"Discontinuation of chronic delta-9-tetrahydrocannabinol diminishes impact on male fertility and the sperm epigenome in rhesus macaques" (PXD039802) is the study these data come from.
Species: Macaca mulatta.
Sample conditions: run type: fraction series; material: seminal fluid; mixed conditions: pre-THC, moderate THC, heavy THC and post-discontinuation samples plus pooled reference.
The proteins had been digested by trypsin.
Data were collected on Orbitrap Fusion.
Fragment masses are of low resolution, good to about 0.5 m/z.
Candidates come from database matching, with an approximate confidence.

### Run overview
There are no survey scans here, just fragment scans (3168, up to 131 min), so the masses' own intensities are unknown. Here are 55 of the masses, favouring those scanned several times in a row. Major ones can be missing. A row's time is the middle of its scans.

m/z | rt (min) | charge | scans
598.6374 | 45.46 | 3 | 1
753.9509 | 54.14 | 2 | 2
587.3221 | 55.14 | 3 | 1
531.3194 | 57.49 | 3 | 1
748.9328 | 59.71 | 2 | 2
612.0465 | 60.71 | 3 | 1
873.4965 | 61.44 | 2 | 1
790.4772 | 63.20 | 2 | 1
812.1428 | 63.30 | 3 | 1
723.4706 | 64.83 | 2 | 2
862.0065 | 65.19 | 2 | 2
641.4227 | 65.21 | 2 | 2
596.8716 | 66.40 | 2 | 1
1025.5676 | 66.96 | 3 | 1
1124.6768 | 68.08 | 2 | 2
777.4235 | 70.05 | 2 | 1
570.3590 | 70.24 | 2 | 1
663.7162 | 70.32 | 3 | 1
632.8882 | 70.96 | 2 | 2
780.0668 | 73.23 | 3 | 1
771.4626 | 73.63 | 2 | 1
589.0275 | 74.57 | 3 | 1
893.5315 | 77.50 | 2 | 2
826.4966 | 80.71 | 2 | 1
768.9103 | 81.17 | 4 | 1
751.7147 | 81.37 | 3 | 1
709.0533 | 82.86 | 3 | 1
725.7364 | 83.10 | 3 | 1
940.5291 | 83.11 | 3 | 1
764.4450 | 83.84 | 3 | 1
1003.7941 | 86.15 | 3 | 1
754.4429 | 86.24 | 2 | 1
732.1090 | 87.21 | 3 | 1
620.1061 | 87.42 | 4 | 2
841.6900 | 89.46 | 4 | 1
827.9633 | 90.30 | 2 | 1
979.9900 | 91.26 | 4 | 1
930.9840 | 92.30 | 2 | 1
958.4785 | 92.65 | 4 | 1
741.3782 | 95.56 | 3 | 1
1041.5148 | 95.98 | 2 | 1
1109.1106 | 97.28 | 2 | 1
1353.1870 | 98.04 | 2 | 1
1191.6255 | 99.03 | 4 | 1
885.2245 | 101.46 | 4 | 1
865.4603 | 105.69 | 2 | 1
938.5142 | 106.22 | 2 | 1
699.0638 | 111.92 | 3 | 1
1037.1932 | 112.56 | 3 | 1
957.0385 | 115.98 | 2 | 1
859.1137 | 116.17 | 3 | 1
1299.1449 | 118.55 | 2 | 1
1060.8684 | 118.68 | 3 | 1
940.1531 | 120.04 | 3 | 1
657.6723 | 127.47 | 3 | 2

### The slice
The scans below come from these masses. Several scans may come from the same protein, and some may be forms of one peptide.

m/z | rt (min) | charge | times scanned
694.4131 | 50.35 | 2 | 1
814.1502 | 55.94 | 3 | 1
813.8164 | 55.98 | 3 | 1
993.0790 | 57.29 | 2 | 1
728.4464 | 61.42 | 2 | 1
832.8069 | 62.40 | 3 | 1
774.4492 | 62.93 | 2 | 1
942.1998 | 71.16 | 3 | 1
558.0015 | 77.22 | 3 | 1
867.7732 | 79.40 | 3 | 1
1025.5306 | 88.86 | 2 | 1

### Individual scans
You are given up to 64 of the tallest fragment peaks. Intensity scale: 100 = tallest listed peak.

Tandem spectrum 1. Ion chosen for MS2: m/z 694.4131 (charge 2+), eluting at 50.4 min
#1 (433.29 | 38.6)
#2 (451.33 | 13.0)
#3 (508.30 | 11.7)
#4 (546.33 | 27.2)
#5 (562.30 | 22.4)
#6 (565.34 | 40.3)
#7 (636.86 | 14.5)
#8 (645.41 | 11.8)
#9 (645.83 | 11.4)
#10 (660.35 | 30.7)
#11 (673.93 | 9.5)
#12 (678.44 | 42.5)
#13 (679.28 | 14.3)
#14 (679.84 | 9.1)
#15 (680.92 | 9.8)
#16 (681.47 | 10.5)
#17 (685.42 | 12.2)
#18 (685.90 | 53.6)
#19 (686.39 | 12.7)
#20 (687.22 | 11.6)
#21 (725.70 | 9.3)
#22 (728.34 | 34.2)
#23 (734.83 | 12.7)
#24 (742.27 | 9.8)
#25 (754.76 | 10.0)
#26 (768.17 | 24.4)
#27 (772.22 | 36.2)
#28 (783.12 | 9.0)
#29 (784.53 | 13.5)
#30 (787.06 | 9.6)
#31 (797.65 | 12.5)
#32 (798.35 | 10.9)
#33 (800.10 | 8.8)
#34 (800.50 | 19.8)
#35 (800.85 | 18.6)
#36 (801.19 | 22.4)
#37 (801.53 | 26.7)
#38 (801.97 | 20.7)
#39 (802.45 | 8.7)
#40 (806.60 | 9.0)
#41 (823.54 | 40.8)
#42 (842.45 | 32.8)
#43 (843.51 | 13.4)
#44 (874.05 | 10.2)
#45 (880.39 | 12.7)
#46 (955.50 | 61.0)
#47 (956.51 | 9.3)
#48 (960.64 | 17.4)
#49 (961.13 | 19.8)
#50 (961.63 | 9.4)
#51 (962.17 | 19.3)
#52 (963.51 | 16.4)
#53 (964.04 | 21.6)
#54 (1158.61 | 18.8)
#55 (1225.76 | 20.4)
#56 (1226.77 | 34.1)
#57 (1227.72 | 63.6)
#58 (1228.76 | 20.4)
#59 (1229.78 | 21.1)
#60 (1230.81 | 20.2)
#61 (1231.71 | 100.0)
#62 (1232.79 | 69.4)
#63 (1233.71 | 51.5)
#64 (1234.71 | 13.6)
Fragment annotation: 451.33: y1; 508.30: y2; 565.34: y3; 728.34: y4; 842.45: y5; 955.50: y6; 433.29: b1; 546.33: b2; 660.35: b3; 823.54: b4; 880.39: b5; 685.42: precursor-H2O 2+; 843.51: y5 isotope; 956.51: y6 isotope
Sequences that fit:
#1 (+304.21)-QLNYGGK(+304.21) 0.99

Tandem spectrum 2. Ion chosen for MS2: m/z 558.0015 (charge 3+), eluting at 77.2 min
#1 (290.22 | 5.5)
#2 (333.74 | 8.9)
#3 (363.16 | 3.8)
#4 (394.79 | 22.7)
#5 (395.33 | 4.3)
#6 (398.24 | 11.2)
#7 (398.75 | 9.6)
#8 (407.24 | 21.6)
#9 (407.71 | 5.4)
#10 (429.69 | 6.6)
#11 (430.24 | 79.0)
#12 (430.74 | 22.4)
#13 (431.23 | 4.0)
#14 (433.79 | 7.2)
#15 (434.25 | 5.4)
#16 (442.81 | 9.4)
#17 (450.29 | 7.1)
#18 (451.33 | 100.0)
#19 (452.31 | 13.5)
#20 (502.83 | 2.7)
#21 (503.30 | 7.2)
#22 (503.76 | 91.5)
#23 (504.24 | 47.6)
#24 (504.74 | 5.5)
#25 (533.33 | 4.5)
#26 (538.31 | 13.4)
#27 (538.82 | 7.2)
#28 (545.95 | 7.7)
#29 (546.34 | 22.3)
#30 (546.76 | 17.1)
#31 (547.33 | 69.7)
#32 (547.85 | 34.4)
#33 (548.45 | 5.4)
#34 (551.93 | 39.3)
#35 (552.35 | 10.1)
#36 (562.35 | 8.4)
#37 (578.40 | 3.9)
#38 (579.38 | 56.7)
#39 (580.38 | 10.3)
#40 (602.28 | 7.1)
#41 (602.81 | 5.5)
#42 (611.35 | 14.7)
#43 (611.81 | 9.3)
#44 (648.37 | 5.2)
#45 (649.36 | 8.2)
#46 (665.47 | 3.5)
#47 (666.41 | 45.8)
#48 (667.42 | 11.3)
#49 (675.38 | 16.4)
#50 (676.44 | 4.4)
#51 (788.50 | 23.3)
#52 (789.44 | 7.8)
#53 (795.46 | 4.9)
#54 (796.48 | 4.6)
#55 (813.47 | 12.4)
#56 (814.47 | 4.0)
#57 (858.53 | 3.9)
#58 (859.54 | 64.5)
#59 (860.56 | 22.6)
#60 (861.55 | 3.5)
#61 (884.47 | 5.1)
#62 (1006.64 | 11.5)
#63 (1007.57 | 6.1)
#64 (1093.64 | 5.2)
Fragment annotation: 451.33: y1; 579.38: y2; 290.22: y2 2+; 666.41: y3; 333.74: y3 2+; 813.47: y4; 407.24: y4 2+; 884.47: y5; 442.81: y5 2+; 562.35: b2; 675.38: b3; 788.50: b4; 394.79: b4 2+; 859.54: b5; 430.24: b5 2+; 1006.64: b6; 503.76: b6 2+; 1093.64: b7; 547.33: b7 2+; 611.81: b8 2+; 648.37: y3-H2O; 649.36: y3-NH3; 795.46: y4-H2O; 398.24: y4-H2O 2+; 433.79: y5-H2O 2+; 538.31: b7-H2O 2+; 551.93: precursor-H2O 3+; 452.31: y1 isotope; 580.38: y2 isotope; 667.42: y3 isotope; 676.44: b3 isotope; 789.44: b4 isotope; 814.47: y4 isotope; 860.56: b5 isotope; 1007.57: b6 isotope
Sequences that fit:
#1 (+304.21)-EQILAFSQK(+304.21) 0.99

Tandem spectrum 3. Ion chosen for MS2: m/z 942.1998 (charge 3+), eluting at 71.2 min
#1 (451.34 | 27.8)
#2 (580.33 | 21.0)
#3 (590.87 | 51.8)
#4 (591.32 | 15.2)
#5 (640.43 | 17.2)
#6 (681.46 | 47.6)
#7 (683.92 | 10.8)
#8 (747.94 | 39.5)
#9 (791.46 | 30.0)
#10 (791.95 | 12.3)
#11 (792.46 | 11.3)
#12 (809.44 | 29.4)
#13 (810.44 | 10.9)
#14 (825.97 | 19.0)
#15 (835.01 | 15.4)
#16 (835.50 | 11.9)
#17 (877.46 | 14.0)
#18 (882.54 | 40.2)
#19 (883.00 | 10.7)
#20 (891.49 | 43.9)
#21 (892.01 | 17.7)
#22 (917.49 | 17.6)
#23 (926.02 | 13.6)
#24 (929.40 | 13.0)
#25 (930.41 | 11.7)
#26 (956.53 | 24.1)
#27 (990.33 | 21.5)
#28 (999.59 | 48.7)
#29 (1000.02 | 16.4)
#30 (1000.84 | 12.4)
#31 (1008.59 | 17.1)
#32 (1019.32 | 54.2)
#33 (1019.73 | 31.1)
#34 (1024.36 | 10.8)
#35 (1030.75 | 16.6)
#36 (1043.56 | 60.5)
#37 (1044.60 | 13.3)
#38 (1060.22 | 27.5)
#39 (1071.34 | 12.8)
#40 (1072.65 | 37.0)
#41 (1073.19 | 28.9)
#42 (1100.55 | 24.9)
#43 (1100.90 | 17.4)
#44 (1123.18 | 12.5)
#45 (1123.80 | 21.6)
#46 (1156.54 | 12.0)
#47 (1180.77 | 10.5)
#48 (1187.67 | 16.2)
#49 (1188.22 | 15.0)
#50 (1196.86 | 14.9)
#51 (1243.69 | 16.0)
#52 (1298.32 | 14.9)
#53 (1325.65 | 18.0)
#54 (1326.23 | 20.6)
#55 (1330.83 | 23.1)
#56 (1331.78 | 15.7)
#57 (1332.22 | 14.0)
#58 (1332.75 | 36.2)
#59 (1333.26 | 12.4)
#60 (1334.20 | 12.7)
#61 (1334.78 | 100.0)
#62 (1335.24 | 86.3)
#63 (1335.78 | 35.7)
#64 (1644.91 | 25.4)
Fragment annotation: 451.34: y1; 580.33: y2; 681.46: y3; 809.44: y4; 956.53: y5; 1043.56: y6; 1156.54: y7; 1243.69: y8; 1330.83: y9; 1644.91: y12; 1180.77: b5; 590.87: b5 2+; 640.43: b6 2+; 683.92: b7 2+; 747.94: b8 2+; 791.95: b9 2+; 835.01: b10 2+; 891.49: b11 2+; 1008.59: b13 2+; 1072.65: b14 2+; 1123.18: b15 2+; 1187.67: b16 2+; 825.97: b10-H2O 2+; 882.54: b11-H2O 2+; 926.02: b12-H2O 2+; 999.59: b13-H2O 2+; 810.44: y4 isotope; 1044.60: y6 isotope; 1331.78: y9 isotope
Sequences that fit:
#1 (+304.21)-SIQK(+304.21)DVSQSSLSFQTEK(+304.21) 0.99

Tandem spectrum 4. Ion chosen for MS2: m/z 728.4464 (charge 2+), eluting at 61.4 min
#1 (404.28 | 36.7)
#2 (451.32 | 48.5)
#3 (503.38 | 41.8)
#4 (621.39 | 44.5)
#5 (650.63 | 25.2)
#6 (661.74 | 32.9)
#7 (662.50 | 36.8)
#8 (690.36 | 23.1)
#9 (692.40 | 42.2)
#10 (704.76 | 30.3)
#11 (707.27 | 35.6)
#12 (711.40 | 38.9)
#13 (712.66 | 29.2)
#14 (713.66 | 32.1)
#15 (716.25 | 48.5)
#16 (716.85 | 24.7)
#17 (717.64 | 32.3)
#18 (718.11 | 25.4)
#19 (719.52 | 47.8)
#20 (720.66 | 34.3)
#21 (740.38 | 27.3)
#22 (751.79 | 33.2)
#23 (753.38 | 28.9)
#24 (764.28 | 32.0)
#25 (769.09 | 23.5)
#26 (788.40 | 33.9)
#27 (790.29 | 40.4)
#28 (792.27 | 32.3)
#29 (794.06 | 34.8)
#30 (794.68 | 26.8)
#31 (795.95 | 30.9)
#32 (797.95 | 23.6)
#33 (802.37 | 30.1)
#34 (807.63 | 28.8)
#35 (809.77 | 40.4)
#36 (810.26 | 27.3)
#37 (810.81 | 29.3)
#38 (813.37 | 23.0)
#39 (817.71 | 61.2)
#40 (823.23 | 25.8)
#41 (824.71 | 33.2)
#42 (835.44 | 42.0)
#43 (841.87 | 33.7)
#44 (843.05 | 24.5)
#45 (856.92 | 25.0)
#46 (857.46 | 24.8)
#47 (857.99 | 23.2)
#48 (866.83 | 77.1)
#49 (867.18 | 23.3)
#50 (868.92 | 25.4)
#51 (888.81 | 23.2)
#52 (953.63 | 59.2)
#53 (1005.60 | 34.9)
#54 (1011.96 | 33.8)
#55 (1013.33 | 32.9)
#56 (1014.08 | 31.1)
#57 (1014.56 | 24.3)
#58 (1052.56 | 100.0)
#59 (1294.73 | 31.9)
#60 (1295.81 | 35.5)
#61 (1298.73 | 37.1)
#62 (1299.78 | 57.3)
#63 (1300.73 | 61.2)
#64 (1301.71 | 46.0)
Fragment annotation: 451.32: y1; 621.39: y3; 692.40: y4; 953.63: y6; 1052.56: y7; 404.28: b1; 503.38: b2; 835.44: b5; 1005.60: b7; 719.52: precursor-H2O 2+
Sequences that fit:
#1 (+304.21)-VVC(+57.02)TAGLK(+304.21) 0.98

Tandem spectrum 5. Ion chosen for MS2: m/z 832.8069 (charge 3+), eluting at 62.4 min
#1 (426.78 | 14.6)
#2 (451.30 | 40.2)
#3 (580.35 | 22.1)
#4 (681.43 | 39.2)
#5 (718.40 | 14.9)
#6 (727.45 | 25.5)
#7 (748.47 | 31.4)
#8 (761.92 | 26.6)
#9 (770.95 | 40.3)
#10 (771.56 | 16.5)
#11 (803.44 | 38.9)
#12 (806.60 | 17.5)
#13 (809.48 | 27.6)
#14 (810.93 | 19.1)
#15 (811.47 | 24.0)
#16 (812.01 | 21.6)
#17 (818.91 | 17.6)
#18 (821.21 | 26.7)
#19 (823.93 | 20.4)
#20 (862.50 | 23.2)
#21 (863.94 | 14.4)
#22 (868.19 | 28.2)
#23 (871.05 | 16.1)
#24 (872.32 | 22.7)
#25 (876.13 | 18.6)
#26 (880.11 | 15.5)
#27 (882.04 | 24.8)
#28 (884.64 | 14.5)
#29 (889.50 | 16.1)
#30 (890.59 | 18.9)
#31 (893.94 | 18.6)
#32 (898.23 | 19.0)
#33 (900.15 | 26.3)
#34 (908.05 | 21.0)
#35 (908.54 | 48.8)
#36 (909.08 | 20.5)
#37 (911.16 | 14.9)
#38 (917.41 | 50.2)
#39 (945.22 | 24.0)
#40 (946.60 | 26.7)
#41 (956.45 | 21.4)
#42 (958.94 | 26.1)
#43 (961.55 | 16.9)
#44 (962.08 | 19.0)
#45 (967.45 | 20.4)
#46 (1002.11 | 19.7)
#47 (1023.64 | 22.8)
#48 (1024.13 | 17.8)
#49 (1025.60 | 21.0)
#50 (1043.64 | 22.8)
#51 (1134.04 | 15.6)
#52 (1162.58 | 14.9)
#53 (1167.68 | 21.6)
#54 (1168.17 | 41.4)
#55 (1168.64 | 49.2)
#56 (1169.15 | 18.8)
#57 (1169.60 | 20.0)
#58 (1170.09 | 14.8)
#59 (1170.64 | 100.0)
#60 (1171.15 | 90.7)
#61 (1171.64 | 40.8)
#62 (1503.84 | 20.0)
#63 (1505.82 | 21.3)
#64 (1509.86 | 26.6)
Against scan 3, the neutral mass is about 328.18 Da lighter. Shared peaks include scan 3's y1, y2, y3, y4, y5 and y6. Moved by the same mass, divided by the ion's charge: scan 3's b5 2+ to 426.78 (b2 2+ here), b11 2+ to 727.45 (b8 2+ here), b14 2+ to 908.54 (b11 2+ here), b15 2+ to 958.94 (b12 2+ here), b16 2+ to 1023.64 (b13 2+ here).
Fragment annotation: 451.30: y1; 580.35: y2; 681.43: y3; 809.48: y4; 956.45: y5; 1043.64: y6; 426.78: b2 2+; 727.45: b8 2+; 770.95: b9 2+; 908.54: b11 2+; 958.94: b12 2+; 1023.64: b13 2+; 1025.60: y6-H2O; 718.40: b8-H2O 2+; 761.92: b9-H2O 2+
Sequences that fit:
#1 (+304.21)-K(+304.21)DVSQSSLSFQTEK(+304.21) 0.99

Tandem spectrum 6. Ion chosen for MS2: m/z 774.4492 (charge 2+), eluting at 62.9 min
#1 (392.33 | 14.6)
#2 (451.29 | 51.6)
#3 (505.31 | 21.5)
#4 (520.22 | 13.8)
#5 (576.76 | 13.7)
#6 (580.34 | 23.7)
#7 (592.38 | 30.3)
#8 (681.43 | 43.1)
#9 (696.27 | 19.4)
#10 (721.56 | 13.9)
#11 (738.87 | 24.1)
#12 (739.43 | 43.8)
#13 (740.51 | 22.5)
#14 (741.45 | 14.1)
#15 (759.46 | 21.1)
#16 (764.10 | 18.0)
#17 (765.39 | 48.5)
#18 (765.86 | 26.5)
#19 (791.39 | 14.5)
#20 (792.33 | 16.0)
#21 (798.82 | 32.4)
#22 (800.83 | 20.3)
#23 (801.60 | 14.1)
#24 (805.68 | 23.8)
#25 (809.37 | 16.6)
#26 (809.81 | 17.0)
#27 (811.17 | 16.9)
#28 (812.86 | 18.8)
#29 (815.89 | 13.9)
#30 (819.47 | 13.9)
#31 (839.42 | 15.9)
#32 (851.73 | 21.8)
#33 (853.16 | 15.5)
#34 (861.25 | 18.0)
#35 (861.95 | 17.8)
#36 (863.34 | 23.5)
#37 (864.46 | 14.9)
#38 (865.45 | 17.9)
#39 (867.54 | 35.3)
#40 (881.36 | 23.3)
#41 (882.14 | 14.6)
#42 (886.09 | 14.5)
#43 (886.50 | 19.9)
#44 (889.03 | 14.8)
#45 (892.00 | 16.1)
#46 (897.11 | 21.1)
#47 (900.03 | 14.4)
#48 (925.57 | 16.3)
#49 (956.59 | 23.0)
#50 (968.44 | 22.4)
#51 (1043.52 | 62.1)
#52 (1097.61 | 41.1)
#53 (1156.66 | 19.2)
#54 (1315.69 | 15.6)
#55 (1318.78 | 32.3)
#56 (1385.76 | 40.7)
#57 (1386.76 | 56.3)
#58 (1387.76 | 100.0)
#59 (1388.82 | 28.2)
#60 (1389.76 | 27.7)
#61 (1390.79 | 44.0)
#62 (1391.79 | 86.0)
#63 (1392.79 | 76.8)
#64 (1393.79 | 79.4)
Relative to scan 5, this peptide measures about 948.52 Da lighter. Recurring here: that scan's y1, y2, y3, y4, y5 and y6.
Fragment annotation: 451.29: y1; 580.34: y2; 681.43: y3; 809.37: y4; 956.59: y5; 1043.52: y6; 1156.66: y7; 392.33: b1; 505.31: b2; 592.38: b3; 739.43: b4; 867.54: b5; 968.44: b6; 1097.61: b7; 765.39: precursor-H2O 2+; 740.51: b4 isotope
Sequences that fit:
#1 (+304.21)-SLSFQTEK(+304.21) 0.99

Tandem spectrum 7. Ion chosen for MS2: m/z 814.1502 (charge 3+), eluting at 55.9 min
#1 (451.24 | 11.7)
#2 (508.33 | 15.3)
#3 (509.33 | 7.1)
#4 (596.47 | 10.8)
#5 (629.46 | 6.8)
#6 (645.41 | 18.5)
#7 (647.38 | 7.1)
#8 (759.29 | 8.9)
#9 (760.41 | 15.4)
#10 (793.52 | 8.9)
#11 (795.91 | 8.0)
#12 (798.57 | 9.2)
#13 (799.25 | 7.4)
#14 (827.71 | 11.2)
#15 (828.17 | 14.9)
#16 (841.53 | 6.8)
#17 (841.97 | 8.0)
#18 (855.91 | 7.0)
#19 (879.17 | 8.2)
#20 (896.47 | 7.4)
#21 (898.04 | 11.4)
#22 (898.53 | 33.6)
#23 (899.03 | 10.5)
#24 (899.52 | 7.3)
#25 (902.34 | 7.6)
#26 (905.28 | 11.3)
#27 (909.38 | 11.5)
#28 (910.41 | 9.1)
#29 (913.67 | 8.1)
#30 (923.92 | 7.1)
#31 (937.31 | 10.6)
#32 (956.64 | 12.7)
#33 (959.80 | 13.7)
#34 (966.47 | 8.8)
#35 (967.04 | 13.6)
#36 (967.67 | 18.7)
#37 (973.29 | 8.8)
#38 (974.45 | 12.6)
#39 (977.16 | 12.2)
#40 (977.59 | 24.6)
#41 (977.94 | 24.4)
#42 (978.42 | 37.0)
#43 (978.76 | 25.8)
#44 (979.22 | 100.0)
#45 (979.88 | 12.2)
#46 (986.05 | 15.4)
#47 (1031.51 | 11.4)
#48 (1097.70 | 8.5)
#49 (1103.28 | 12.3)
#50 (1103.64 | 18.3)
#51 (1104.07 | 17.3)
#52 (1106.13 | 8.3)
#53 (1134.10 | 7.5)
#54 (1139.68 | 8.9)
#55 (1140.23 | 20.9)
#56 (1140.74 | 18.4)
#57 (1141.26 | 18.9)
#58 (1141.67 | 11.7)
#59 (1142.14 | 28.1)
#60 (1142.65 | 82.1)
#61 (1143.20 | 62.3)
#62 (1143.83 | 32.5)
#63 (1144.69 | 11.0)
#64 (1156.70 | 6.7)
Fragment annotation: 451.24: y1; 508.33: y2; 645.41: y3; 896.47: y10 2+; 841.97: b10 2+; 898.04: b11 2+; 966.47: b12 2+
Sequences that fit:
#1 (+304.21)-GSISIQTEEK(+304.21)IHGK(+304.21) with an M+1 precursor 0.50

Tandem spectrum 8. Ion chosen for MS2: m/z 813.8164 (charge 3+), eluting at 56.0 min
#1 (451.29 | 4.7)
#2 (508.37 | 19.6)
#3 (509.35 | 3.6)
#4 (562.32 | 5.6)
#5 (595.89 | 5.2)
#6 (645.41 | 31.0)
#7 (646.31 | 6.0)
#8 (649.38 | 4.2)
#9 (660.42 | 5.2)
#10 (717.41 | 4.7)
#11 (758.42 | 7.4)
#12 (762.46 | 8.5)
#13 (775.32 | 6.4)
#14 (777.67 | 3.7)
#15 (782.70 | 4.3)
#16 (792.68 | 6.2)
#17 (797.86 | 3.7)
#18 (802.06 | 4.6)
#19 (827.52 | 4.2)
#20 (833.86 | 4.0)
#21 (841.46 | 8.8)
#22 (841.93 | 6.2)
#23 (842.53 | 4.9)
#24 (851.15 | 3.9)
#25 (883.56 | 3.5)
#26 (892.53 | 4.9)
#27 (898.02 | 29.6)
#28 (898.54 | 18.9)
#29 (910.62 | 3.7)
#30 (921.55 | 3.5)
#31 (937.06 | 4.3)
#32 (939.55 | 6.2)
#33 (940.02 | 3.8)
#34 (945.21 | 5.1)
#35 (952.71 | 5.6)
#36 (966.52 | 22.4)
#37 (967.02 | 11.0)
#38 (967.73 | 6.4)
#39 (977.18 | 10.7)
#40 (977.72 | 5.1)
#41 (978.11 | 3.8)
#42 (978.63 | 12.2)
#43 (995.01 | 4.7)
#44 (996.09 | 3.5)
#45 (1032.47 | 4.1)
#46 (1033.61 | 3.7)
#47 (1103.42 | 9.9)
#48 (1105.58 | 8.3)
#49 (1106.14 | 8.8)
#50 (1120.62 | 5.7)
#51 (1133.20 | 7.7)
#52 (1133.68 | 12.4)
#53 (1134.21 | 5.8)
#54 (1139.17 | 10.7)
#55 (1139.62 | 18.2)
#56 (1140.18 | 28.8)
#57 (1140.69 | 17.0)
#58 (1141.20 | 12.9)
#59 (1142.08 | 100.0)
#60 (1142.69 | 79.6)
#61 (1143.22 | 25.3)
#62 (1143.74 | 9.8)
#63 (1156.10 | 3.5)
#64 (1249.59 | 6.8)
Fragment annotation: 451.29: y1; 508.37: y2; 645.41: y3; 758.42: y4; 939.55: y11 2+; 562.32: b3; 649.38: b4; 762.46: b5; 1120.62: b8; 1249.59: b9; 841.46: b10 2+; 898.02: b11 2+; 966.52: b12 2+; 509.35: y2 isotope; 646.31: y3 isotope
Sequences that fit:
#1 (+304.21)-GSISIQTEEK(+304.21)IHGK(+304.21) 0.99

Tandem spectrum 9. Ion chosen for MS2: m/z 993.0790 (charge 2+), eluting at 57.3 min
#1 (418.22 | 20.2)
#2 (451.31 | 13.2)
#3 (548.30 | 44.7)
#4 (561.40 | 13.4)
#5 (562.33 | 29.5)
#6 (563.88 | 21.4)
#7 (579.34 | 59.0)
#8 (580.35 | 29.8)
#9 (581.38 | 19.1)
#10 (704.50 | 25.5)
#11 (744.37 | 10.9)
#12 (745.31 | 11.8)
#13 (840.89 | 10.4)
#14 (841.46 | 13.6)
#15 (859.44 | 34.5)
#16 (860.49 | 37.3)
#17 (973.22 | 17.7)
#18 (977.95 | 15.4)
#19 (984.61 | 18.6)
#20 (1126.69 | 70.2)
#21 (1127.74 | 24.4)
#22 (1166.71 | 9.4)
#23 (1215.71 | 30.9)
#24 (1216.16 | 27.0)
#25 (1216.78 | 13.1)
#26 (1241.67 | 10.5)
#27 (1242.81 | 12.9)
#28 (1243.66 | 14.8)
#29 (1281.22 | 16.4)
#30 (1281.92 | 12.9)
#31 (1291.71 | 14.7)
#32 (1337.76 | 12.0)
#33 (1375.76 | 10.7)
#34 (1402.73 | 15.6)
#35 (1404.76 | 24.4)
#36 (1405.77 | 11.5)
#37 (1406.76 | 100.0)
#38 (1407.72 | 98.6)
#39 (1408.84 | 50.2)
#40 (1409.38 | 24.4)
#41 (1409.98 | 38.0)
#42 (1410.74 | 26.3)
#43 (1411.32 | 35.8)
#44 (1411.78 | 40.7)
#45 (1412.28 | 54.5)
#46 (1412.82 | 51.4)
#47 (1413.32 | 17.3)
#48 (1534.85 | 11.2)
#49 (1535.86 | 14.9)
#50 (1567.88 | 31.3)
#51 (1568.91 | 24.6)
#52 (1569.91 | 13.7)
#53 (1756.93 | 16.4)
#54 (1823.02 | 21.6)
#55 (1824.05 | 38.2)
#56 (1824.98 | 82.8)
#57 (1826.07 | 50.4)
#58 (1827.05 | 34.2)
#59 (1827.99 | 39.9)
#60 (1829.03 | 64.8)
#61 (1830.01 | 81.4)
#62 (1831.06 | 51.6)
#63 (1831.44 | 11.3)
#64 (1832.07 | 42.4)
Fragment annotation: 451.31: y1; 579.34: y2; 1126.69: y4; 563.88: y4 2+; 1241.67: y5; 1404.76: y6; 1567.88: y7; 418.22: b1; 581.38: b2; 744.37: b3; 859.44: b4; 1291.71: b5; 1406.76: b6; 1534.85: b7; 561.40: y2-H2O; 562.33: y2-NH3; 841.46: b4-H2O; 580.35: y2 isotope; 1127.74: y4 isotope; 1405.77: y6 isotope; 1407.72: b6 isotope; 1568.91: y7 isotope
Sequences that fit:
#1 (+304.21)-LYYDK(+304.21)DQK(+304.21) 0.99

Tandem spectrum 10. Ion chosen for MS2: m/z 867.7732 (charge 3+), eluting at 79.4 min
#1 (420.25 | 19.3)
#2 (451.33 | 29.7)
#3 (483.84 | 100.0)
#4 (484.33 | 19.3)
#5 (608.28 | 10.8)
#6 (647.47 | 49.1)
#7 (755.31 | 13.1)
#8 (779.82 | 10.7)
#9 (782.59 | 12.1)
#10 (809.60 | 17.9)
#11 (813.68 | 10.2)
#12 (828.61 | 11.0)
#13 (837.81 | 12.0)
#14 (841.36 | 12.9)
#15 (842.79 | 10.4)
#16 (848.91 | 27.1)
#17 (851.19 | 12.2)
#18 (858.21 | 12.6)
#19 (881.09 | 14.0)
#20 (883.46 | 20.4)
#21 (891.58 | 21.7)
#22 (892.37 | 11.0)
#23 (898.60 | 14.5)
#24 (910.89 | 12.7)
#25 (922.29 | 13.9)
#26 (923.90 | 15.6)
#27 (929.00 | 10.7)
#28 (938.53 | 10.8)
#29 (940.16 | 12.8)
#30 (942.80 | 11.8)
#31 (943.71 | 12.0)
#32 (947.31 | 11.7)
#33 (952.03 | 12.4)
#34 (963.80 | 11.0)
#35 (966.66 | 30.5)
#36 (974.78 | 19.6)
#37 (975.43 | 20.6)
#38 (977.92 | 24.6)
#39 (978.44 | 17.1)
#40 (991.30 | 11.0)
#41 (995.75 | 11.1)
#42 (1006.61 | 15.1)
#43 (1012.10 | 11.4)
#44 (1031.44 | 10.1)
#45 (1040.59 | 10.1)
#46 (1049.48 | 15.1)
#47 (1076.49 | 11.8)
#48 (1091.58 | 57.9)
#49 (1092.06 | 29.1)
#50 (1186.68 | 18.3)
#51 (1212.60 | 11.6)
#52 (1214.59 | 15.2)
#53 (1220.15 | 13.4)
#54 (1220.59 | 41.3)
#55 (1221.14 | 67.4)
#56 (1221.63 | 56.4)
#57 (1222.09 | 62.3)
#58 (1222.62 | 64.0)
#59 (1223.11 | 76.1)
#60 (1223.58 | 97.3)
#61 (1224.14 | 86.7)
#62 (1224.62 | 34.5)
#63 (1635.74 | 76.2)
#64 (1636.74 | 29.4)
Fragment annotation: 451.33: y1; 647.47: y3; 966.66: y5; 483.84: y5 2+; 923.90: y12 2+; 1091.58: y15 2+; 420.25: b1; 608.28: b3; 755.31: b4; 883.46: b5; 1635.74: b11; 977.92: b13 2+; 1076.49: b15 2+; 809.60: b11-H2O 2+; 1636.74: b11 isotope
Sequences that fit:
#1 (+304.21)-DMGFQYSC(+57.02)INDYRPVK(+304.21) 0.90

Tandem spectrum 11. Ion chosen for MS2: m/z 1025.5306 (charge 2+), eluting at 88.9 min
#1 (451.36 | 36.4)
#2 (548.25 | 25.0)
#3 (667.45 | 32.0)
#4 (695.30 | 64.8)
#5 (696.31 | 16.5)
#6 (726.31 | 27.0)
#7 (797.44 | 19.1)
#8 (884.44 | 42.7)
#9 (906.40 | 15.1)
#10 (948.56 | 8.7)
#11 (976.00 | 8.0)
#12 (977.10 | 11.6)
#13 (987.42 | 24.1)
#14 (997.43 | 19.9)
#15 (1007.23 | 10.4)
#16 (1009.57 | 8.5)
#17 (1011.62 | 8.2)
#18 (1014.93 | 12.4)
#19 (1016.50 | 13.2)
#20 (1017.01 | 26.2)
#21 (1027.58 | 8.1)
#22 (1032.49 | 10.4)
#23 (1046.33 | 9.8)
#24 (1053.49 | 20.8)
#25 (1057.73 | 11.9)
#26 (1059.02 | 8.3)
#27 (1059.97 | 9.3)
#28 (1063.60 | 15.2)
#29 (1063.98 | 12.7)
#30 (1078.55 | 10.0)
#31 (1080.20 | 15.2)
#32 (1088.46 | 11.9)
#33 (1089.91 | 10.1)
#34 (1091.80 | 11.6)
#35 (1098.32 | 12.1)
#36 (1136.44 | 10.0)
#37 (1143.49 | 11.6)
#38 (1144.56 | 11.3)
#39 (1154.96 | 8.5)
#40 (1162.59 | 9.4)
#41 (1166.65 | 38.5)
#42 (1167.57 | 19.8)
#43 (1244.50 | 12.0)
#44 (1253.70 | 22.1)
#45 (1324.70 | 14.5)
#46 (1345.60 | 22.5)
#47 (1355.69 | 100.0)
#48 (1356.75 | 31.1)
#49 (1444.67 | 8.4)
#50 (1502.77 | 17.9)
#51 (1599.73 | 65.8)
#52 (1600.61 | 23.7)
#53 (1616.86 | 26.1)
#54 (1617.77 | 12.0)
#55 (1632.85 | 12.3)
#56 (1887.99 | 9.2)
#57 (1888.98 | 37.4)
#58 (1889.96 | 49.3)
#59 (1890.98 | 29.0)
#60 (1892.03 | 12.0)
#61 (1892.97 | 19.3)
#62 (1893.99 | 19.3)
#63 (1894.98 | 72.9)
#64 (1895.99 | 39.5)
Fragment annotation: 451.36: y1; 726.31: y3; 797.44: y4; 884.44: y5; 997.43: y6; 1144.56: y7; 1355.69: y9; 1502.77: y10; 1616.86: y11; 548.25: b2; 695.30: b3; 906.40: b5; 1053.49: b6; 1166.65: b7; 1253.70: b8; 1324.70: b9; 1599.73: b11; 667.45: a3; 1016.50: precursor-H2O 2+; 696.31: b3 isotope; 1167.57: b7 isotope; 1356.75: y9 isotope; 1600.61: b11 isotope; 1617.77: y11 isotope
Sequences that fit:
#1 (+304.21)-ENFPNFLSAC(+57.02)DK(+304.21) 0.99

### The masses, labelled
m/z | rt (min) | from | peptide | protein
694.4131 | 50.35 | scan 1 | (+304.21)-QLNYGGK(+304.21) | SEMG2
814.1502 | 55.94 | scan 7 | (+304.21)-GSISIQTEEK(+304.21)IHGK(+304.21) with an M+1 precursor (uncertain) | SEMG2, if the peptide is right
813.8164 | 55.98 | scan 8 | (+304.21)-GSISIQTEEK(+304.21)IHGK(+304.21) | SEMG2
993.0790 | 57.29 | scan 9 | (+304.21)-LYYDK(+304.21)DQK(+304.21) | CA4
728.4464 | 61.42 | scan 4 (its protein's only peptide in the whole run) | (+304.21)-VVC(+57.02)TAGLK(+304.21) | PAPPA (rests on one peptide)
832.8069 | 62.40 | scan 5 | (+304.21)-K(+304.21)DVSQSSLSFQTEK(+304.21) | SEMG2
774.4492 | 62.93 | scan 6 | (+304.21)-SLSFQTEK(+304.21) | SEMG2
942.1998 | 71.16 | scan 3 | (+304.21)-SIQK(+304.21)DVSQSSLSFQTEK(+304.21) | SEMG2
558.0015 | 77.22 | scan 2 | (+304.21)-EQILAFSQK(+304.21) | CA4
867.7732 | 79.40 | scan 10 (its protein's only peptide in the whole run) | (+304.21)-DMGFQYSC(+57.02)INDYRPVK(+304.21) | BST1 (rests on one peptide)
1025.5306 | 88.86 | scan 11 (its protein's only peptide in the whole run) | (+304.21)-ENFPNFLSAC(+57.02)DK(+304.21) | EF-hand domain-containing protein (A0A5F7ZHB7) (rests on one peptide)

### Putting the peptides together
- Scans 1, 3, 5, 6 and 8: 5 peptides of Semenogelin-2 (SEMG2, Q95196). These scans cover residues 496-509 and 601-624 of its 706 residues. Scan 7 may belong here too.
- Scans 2 and 9: 2 peptides of Carbonic anhydrase (CA4, F6PNY6). These scans cover residues 406-422 of its 471 residues.